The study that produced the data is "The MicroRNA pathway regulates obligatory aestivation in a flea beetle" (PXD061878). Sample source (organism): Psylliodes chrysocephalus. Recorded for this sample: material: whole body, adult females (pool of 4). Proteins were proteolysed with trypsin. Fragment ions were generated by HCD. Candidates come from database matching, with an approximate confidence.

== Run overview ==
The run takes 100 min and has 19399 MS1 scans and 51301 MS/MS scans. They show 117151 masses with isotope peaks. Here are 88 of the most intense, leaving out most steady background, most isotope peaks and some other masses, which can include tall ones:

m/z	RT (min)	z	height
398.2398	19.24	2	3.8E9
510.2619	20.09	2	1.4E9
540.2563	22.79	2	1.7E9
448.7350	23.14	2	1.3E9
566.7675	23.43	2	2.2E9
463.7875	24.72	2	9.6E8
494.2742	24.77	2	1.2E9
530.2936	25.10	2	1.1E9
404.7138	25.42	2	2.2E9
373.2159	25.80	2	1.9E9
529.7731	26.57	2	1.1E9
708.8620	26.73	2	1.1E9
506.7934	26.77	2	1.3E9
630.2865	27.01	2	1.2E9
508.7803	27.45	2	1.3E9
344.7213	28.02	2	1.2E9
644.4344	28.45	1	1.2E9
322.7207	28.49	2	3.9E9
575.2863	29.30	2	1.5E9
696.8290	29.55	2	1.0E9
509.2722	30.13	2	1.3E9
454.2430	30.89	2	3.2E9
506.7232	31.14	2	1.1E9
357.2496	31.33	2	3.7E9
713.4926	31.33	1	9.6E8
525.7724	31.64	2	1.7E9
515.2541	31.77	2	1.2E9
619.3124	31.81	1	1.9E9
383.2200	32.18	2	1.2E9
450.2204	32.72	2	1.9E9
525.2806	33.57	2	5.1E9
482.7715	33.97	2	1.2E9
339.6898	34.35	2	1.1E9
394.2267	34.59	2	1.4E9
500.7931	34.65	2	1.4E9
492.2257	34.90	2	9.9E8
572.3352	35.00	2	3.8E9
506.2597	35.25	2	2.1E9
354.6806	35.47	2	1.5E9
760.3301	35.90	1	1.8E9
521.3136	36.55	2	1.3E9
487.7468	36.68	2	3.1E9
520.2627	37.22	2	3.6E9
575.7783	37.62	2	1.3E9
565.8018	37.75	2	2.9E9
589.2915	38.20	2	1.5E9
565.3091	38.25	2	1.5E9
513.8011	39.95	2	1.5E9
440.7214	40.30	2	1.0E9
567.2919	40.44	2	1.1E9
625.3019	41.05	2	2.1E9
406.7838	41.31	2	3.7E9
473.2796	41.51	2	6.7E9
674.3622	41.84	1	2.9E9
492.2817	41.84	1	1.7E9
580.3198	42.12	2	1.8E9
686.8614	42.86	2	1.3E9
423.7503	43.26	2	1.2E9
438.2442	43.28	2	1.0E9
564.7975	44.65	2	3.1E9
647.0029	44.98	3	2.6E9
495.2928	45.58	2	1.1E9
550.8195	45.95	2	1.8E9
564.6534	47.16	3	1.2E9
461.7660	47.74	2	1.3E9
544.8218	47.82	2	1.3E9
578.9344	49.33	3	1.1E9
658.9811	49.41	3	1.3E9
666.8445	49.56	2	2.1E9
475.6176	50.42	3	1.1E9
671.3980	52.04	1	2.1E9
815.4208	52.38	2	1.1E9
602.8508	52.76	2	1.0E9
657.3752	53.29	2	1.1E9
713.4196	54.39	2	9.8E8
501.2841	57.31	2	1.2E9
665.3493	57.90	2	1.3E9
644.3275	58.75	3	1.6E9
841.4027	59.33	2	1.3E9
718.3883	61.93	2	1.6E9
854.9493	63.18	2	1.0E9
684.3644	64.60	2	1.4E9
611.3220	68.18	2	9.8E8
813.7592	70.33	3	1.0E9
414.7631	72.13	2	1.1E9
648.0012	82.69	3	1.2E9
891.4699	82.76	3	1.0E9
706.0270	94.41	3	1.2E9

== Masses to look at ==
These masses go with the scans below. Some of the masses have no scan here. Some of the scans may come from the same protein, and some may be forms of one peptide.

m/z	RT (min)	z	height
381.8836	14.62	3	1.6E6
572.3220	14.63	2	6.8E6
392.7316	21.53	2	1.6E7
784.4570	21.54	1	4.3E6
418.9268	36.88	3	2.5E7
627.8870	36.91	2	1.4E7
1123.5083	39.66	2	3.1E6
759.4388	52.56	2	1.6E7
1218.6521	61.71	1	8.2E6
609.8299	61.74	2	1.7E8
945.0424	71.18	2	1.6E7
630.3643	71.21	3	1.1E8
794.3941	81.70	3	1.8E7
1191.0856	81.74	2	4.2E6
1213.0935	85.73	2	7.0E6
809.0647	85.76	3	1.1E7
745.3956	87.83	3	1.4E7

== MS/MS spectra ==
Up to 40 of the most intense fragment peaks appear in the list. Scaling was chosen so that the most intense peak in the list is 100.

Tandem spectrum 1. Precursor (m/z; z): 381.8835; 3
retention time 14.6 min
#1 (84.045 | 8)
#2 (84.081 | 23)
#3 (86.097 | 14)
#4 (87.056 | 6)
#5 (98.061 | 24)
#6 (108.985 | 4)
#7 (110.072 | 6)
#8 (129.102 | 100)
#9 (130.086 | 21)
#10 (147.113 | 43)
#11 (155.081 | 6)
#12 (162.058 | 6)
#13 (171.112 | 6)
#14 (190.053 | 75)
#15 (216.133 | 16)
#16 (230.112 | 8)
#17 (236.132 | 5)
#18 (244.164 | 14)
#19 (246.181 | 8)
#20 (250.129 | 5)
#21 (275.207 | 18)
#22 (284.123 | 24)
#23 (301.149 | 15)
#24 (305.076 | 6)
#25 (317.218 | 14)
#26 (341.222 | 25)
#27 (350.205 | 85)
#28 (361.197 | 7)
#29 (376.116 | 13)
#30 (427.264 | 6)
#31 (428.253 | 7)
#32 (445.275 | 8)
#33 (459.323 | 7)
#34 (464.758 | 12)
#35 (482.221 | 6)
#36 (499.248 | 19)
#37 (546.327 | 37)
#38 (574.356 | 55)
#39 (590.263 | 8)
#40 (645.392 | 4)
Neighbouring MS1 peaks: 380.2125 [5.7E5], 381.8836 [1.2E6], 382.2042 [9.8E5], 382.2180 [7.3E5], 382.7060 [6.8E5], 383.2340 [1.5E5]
Best match: SKPGEVTQAVK (99%)
Source protein: NADP-dependent oxidoreductase domain-containing protein (PSYICH_LOCUS1266, A0A9P0CCY1)
Explained peaks: y1 147.113 | y2 246.181 | y3 317.218 | y4 445.275 | y5 546.327 | y6 645.392 | y9(2+) 464.758 | b2 216.133 | b5 499.248 | b5(2+) 250.129 | y1-H2O 129.102 | y1-NH3 130.086 | y4-H2O 427.264 | y4-NH3 428.253 | b5-NH3 482.221 | int. PGE 284.123 | int. TQA 301.149 | imm(E-H2O) 84.045 | imm(K-NH3) 84.081

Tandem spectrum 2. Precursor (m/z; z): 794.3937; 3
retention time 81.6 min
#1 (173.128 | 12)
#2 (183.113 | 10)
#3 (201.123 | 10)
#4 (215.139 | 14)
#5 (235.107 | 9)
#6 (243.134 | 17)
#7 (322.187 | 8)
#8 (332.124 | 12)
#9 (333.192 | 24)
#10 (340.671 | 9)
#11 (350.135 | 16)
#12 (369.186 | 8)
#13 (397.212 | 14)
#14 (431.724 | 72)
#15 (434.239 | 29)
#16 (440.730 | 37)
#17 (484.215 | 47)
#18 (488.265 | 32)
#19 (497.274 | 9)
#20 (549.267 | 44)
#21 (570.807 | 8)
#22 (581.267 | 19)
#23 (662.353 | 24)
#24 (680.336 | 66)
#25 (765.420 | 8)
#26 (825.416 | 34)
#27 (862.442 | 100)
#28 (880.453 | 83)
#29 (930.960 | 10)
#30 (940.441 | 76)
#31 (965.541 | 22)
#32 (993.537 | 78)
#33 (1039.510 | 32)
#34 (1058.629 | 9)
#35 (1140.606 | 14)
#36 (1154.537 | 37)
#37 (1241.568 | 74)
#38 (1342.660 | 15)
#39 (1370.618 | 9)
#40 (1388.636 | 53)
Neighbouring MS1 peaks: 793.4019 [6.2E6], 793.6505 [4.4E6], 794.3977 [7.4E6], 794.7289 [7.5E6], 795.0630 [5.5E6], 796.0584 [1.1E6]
Best match: RPDDPVLSIFSN[Deamidated]VDYIDTWK (99%)
Source protein: NADP-dependent oxidoreductase domain-containing protein (PSYICH_LOCUS1266, A0A9P0CCY1)
Explained peaks: y2 333.192 | y3 434.239 | y4 549.267 | y5 662.353 | y6 825.416 | y7 940.441 | y8 1039.510 | y9 1154.537 | y10 1241.568 | y11 1388.636 | b3 369.186 | b4 484.215 | b5 581.267 | b6 680.336 | b6(2+) 340.671 | b7(2+) 397.212 | b8 880.453 | b8(2+) 440.730 | b9 993.537 | b9(2+) 497.274 | b10 1140.606 | b10(2+) 570.807 | b12 1342.660 | y11-H2O 1370.618 | b8-H2O 862.442 | b8-H2O(2+) 431.724 | b9-H2O(2+) 488.265 | a9 965.541 | int. LS-CO 173.128 | int. LS-H2O 183.113 | int. LS 201.123 | int. FS 235.107 | int. FSN[Deamidated]-H2O 332.124 | int. FSN[Deamidated] 350.135

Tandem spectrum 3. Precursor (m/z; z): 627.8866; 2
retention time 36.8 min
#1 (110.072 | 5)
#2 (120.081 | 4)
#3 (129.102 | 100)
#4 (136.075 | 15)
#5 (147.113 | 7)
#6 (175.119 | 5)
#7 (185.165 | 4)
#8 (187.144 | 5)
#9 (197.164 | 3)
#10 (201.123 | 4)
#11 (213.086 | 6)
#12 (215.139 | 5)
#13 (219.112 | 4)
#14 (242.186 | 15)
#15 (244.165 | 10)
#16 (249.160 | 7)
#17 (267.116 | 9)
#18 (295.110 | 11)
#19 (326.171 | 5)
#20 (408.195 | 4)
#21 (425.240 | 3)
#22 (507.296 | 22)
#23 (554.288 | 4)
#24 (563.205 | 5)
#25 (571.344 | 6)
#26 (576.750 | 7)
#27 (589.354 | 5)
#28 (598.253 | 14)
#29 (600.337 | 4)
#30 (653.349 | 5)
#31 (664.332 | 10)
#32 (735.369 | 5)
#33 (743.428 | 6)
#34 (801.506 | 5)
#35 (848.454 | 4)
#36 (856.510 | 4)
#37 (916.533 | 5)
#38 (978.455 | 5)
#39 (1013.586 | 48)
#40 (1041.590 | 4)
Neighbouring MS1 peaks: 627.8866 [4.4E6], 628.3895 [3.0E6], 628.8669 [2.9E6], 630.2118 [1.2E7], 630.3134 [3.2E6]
Best match: LKPDLVEVTLK (99%)
Source protein: NADP-dependent oxidoreductase domain-containing protein (PSYICH_LOCUS1266, A0A9P0CCY1)
Explained peaks: y1 147.113 | y5 589.354 | y7 801.506 | y8 916.533 | y9 1013.586 | y9(2+) 507.296 | y10(2+) 571.344 | b2 242.186 | y1-H2O 129.102 | int. PDL 326.171 | int. PDLV 425.240 | int. PDLVEV 653.349

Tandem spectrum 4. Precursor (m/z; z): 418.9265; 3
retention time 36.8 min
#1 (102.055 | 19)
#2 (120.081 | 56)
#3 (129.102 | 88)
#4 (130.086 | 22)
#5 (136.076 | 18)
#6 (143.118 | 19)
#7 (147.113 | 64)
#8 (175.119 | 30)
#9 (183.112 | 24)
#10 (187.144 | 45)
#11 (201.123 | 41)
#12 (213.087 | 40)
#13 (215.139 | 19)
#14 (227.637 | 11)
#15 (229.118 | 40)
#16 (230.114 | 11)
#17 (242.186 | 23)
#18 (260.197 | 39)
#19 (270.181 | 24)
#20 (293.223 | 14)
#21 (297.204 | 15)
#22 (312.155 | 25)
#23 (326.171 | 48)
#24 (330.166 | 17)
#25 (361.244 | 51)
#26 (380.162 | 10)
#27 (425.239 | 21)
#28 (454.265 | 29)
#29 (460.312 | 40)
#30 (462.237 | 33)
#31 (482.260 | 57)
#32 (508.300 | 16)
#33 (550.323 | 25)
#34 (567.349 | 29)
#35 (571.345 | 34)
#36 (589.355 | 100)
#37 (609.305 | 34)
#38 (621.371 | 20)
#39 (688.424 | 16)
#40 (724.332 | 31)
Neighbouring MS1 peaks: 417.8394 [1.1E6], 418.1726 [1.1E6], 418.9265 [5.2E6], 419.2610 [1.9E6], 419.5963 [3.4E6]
Same neutral mass as scan 3, in a different charge state and at about the same time. Recurring here: that scan's b2, y1, y5 and y10(2+).
Best match: LKPDLVEVTLK (99%)
Source protein: NADP-dependent oxidoreductase domain-containing protein (PSYICH_LOCUS1266, A0A9P0CCY1)
Explained peaks: y1 147.113 | y2 260.197 | y3 361.244 | y4 460.312 | y5 589.355 | y6 688.424 | y10(2+) 571.345 | b2 242.186 | b4 454.265 | b4(2+) 227.637 | b5 567.349 | y1-H2O 129.102 | y1-NH3 130.086 | b5-NH3 550.323 | int. EVT-H2O 312.155 | int. PDL 326.171 | int. EVT 330.166 | int. PDLV 425.239 | imm(E) 102.055

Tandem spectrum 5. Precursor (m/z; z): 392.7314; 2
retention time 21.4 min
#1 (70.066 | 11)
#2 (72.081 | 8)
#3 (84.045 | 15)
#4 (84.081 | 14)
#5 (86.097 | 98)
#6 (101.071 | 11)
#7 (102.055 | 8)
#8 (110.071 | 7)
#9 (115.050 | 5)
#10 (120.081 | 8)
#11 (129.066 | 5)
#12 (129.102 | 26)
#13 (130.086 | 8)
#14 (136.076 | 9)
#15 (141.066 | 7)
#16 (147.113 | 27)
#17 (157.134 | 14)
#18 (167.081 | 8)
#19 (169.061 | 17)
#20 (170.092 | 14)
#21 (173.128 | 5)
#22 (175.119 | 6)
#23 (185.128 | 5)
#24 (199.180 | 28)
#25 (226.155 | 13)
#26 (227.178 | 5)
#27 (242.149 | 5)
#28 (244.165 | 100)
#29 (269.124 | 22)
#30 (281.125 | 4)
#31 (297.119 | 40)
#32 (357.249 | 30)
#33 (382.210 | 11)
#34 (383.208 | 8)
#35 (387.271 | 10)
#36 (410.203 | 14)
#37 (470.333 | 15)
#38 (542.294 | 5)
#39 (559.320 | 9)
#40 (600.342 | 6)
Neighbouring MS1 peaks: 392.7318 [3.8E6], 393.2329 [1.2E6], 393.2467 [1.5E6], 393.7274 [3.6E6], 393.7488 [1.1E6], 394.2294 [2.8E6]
Best match: EGGALLPK (99%)
Source protein: NADP-dependent oxidoreductase domain-containing protein (PSYICH_LOCUS1266, A0A9P0CCY1)
Explained peaks: y1 147.113 | y2 244.165 | y3 357.249 | y4 470.333 | y1-H2O 129.102 | y1-NH3 130.086 | y2-H2O 226.155 | b2-H2O 169.061 | b4-H2O 297.119 | b5-H2O 410.203 | a1 102.055 | int. GA-CO 101.071 | int. GG 115.050 | int. GA 129.066 | int. AL-CO 157.134 | int. AL 185.128 | int. LL-CO 199.180 | int. LL 227.178 | int. GAL 242.149 | imm(P) 70.066 | imm(E-H2O) 84.045 | imm(K-NH3) 84.081 | imm(L/I) 86.097

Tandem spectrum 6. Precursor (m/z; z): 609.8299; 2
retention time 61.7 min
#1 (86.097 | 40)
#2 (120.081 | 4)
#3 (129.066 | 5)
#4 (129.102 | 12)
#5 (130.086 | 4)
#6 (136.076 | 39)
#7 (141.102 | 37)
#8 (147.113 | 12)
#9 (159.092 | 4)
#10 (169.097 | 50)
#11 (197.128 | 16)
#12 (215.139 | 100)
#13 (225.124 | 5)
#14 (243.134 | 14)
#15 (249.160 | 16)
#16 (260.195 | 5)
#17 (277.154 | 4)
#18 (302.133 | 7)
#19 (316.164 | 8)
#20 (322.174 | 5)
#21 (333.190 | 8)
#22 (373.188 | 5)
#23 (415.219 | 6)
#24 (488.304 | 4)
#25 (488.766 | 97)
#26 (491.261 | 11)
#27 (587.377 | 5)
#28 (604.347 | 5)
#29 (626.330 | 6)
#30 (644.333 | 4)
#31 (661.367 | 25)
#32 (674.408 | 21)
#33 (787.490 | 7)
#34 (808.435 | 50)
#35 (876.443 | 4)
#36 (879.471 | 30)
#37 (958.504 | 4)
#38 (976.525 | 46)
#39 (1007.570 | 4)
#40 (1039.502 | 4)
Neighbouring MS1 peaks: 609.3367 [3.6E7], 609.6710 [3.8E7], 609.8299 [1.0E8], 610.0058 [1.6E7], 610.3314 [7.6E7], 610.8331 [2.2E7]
Best match: EIPAFGLGTWK (99%)
Source protein: NADP-dependent oxidoreductase domain-containing protein (PSYICH_LOCUS1266, A0A9P0CCY1)
Explained peaks: y1 147.113 | y2 333.190 | y4 491.261 | y5 604.347 | y6 661.367 | y7 808.435 | y8 879.471 | y9 976.525 | y9(2+) 488.766 | b2 243.134 | y1-H2O 129.102 | y1-NH3 130.086 | y2-NH3 316.164 | y6-NH3 644.333 | b2-H2O 225.124 | b3-H2O 322.174 | a2 215.139 | int. PA-CO 141.102 | int. PA 169.097 | int. PAFG 373.188 | imm(L/I) 86.097 | imm(F) 120.081 | imm(W) 159.092

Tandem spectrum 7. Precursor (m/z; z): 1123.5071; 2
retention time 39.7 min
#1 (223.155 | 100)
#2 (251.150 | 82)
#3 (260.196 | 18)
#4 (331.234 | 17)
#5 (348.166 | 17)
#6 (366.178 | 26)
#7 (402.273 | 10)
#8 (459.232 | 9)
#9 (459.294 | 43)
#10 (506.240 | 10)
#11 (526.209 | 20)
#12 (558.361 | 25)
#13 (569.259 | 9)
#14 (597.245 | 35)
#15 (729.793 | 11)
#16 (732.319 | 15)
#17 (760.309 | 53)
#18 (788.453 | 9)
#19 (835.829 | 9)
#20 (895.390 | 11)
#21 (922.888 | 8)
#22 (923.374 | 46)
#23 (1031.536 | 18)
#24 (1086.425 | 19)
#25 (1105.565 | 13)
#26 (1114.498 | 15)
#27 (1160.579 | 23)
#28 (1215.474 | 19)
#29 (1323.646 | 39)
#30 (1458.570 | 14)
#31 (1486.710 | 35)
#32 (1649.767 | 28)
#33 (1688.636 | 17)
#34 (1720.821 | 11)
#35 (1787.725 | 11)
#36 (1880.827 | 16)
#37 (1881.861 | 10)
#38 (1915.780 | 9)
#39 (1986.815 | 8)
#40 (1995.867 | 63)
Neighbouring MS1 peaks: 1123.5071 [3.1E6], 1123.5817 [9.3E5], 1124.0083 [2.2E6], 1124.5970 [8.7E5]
Best match: HIDC[Carbamidomethyl]AYYYENETEVGAAIK (99%)
Source protein: NADP-dependent oxidoreductase domain-containing protein (PSYICH_LOCUS1266, A0A9P0CCY1)
Explained peaks: y2 260.196 | y3 331.234 | y4 402.273 | y5 459.294 | y6 558.361 | y8 788.453 | y10 1031.536 | y11 1160.579 | y12 1323.646 | y13 1486.710 | y14 1649.767 | y15 1720.821 | y16 1880.827 | y17 1995.867 | b2 251.150 | b3 366.178 | b4 526.209 | b5 597.245 | b6 760.309 | b7 923.374 | b8 1086.425 | b9 1215.474 | b11 1458.570 | b11(2+) 729.793 | b14 1787.725 | b16 1915.780 | b17 1986.815 | b3-H2O 348.166 | b13-H2O(2+) 835.829 | a2 223.155 | p-H2O(2+) 1114.498

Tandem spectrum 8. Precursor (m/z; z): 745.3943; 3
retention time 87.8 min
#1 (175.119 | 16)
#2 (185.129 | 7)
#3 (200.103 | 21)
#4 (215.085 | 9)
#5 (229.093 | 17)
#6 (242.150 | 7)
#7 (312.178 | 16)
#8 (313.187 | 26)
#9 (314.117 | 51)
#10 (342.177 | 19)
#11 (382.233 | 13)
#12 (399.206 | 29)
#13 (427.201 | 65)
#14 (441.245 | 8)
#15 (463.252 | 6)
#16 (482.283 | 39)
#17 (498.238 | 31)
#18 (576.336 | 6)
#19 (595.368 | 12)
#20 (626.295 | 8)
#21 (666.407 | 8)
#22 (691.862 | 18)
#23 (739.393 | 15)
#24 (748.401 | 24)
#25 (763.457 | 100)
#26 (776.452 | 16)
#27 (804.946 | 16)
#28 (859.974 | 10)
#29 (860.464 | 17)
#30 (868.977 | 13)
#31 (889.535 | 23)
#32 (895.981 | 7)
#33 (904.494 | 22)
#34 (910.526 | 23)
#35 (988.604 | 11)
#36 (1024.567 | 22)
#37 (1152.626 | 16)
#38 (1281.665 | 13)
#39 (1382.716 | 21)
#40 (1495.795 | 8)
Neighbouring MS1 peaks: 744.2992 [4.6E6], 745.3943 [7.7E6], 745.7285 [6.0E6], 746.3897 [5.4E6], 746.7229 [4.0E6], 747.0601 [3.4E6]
Best match: C[Pyro-carbamidomethyl]VALAQLLTEQNFPAIGIHR (70%)
Source protein: RNA helicase (PSYICH_LOCUS13368, A0A9P0D8Z1), if the peptide is right
Explained peaks: y1 175.119 | y2 312.178 | y4 482.283 | y5 595.368 | y6 666.407 | y7 763.457 | y7(2+) 382.233 | y8 910.526 | y9 1024.567 | y10 1152.626 | y11 1281.665 | y12 1382.716 | y12(2+) 691.862 | y13 1495.795 | y13(2+) 748.401 | y14(2+) 804.946 | y15(2+) 868.977 | y16(2+) 904.494 | b3 314.117 | b4 427.201 | b5 498.238 | b6 626.295 | y15-H2O(2+) 859.974 | y15-NH3(2+) 860.464 | y16-NH3(2+) 895.981 | a2 215.085 | a4 399.206 | int. AL 185.129 | int. AQ 200.103 | int. QL 242.150 | int. LAQ 313.187

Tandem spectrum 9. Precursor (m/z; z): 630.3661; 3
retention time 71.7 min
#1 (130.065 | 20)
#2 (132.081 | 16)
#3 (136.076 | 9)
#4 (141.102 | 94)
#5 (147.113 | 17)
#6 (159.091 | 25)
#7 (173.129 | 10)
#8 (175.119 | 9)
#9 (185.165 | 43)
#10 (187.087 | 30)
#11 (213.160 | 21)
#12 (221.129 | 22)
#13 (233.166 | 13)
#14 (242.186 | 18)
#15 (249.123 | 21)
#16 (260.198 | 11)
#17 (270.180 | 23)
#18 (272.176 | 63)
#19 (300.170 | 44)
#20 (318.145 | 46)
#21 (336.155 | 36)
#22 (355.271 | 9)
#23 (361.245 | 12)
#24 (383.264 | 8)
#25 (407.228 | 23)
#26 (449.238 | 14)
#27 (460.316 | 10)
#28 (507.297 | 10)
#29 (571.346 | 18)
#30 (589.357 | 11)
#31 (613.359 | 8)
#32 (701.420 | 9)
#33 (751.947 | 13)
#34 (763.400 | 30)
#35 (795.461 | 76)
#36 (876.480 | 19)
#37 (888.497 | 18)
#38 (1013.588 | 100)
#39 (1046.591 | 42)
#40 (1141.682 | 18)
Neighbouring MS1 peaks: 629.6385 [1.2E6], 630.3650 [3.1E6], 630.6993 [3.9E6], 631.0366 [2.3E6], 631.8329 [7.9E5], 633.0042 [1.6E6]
Relative to scan 3, the neutral mass is about 634.32 Da heavier. Shared peaks include that scan's y1, y5, y9, y9(2+) and y10(2+).
Best match: LWSTFLKPDLVEVTLK (99%)
Source protein: NADP-dependent oxidoreductase domain-containing protein (PSYICH_LOCUS1266, A0A9P0CCY1)
Explained peaks: y1 147.113 | y2 260.198 | y3 361.245 | y4 460.316 | y5 589.357 | y9 1013.588 | y9(2+) 507.297 | y10 1141.682 | y10(2+) 571.346 | y12(2+) 701.420 | y13(2+) 751.947 | y14(2+) 795.461 | y15(2+) 888.497 | b2 300.170 | y2-H2O 242.186 | a2 272.176 | int. LV-CO 185.165 | int. LV 213.160 | int. TF-CO 221.129 | int. TF 249.123 | int. STF-H2O 318.145 | int. STF 336.155 | int. STFL 449.238 | imm(W) 159.091

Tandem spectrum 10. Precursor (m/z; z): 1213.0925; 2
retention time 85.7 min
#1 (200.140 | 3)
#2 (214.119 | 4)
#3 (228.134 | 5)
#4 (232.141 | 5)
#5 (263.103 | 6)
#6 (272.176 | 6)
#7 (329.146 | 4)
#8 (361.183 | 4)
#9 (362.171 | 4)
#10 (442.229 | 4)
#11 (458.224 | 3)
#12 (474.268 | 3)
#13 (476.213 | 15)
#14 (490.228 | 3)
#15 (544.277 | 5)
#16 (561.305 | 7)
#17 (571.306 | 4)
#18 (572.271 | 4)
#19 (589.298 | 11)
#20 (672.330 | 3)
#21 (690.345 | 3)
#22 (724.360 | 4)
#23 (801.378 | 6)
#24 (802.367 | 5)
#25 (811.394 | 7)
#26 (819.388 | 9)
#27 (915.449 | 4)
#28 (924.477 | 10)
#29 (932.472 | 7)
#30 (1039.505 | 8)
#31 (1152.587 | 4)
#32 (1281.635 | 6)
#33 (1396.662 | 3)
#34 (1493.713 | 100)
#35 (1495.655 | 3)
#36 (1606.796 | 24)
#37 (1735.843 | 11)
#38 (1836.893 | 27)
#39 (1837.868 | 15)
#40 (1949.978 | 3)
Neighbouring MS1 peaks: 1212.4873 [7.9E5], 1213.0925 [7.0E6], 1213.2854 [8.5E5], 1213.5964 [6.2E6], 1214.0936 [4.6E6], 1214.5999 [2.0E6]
Best match: FDVNITELPDEIDLSSYIEGR (99%)
Source protein: RNA helicase (PSYICH_LOCUS13368, A0A9P0D8Z1)
Explained peaks: y2 232.141 | y3 361.183 | y4 474.268 | y6 724.360 | y7 811.394 | y8 924.477 | y9 1039.505 | y10 1152.587 | y11 1281.635 | y12 1396.662 | y13 1493.713 | y14 1606.796 | y15 1735.843 | y16 1836.893 | y17 1949.978 | b2 263.103 | b3 362.171 | b4 476.213 | b5 589.298 | b6 690.345 | b7 819.388 | b8 932.472 | b5-NH3 572.271 | b6-H2O 672.330 | b7-H2O 801.378 | b7-NH3 802.367 | b8-NH3 915.449 | a5 561.305 | int. NI-CO 200.140 | int. VN 214.119 | int. NI 228.134 | int. DVN 329.146 | int. DVNI 442.229 | int. NITE 458.224

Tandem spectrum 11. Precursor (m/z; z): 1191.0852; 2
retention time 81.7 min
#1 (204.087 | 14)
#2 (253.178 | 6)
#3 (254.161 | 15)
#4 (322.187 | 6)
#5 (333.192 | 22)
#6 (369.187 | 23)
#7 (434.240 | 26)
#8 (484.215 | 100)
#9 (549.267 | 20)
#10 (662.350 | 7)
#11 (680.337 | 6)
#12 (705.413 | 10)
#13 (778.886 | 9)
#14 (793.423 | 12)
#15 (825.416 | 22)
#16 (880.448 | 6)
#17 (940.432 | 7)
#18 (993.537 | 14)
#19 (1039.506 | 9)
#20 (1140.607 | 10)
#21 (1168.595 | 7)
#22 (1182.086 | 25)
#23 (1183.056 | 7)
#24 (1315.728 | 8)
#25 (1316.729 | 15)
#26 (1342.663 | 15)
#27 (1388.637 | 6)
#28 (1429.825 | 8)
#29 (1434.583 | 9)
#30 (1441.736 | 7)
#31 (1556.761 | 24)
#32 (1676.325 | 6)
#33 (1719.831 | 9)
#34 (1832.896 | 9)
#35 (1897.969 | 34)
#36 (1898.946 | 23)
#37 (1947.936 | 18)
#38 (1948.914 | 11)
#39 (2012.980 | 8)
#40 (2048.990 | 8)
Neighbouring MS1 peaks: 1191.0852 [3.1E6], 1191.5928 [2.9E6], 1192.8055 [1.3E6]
Same neutral mass as scan 2, at another charge and at about the same time. The peaks in common include scan 2's y2, y3, y4, y5, y6, y7, y8 and y11.
Best match: RPDDPVLSIFSN[Deamidated]VDYIDTWK (98%)
Source protein: NADP-dependent oxidoreductase domain-containing protein (PSYICH_LOCUS1266, A0A9P0CCY1)
Explained peaks: y2 333.192 | y3 434.240 | y4 549.267 | y5 662.350 | y6 825.416 | y7 940.432 | y8 1039.506 | y11 1388.637 | y16 1897.969 | y17 2012.980 | b2 254.161 | b3 369.187 | b4 484.215 | b6 680.337 | b7 793.423 | b8 880.448 | b9 993.537 | b10 1140.607 | b12 1342.663 | b13 1441.736 | b14 1556.761 | b14(2+) 778.886 | b15 1719.831 | b16 1832.896 | b17 1947.936 | b18 2048.990 | p-H2O(2+) 1182.086

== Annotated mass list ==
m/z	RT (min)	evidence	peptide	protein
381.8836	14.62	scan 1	SKPGEVTQAVK	NADP-dependent oxidoreductase domain-containing protein (A0A9P0CCY1)
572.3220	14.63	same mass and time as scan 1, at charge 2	SKPGEVTQAVK	NADP-dependent oxidoreductase domain-containing protein (A0A9P0CCY1)
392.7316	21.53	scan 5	EGGALLPK	NADP-dependent oxidoreductase domain-containing protein (A0A9P0CCY1)
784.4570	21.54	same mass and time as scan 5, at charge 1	EGGALLPK	NADP-dependent oxidoreductase domain-containing protein (A0A9P0CCY1)
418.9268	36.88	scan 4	LKPDLVEVTLK	NADP-dependent oxidoreductase domain-containing protein (A0A9P0CCY1)
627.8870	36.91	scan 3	LKPDLVEVTLK	NADP-dependent oxidoreductase domain-containing protein (A0A9P0CCY1)
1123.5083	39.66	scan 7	HIDC[Carbamidomethyl]AYYYENETEVGAAIK	NADP-dependent oxidoreductase domain-containing protein (A0A9P0CCY1)
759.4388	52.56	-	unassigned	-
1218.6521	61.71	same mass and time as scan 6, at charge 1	EIPAFGLGTWK	NADP-dependent oxidoreductase domain-containing protein (A0A9P0CCY1)
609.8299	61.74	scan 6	EIPAFGLGTWK	NADP-dependent oxidoreductase domain-containing protein (A0A9P0CCY1)
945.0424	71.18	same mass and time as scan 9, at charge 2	LWSTFLKPDLVEVTLK	NADP-dependent oxidoreductase domain-containing protein (A0A9P0CCY1)
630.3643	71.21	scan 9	LWSTFLKPDLVEVTLK	NADP-dependent oxidoreductase domain-containing protein (A0A9P0CCY1)
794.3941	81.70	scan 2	RPDDPVLSIFSN[Deamidated]VDYIDTWK	NADP-dependent oxidoreductase domain-containing protein (A0A9P0CCY1)
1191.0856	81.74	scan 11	RPDDPVLSIFSN[Deamidated]VDYIDTWK	NADP-dependent oxidoreductase domain-containing protein (A0A9P0CCY1)
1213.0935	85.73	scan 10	FDVNITELPDEIDLSSYIEGR	RNA helicase (A0A9P0D8Z1)
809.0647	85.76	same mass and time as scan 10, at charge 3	FDVNITELPDEIDLSSYIEGR	RNA helicase (A0A9P0D8Z1)
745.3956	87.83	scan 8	C[Pyro-carbamidomethyl]VALAQLLTEQNFPAIGIHR (uncertain)	RNA helicase (A0A9P0D8Z1), if the peptide is right

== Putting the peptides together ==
- Scans 1, 2, 3, 4, 5, 6, 7, 9 and 11: 7 peptides of NADP-dependent oxidoreductase domain-containing protein (PSYICH_LOCUS1266, A0A9P0CCY1). These scans cover residues 13-34, 43-61, 80-95 and 119-146 of its 317 residues.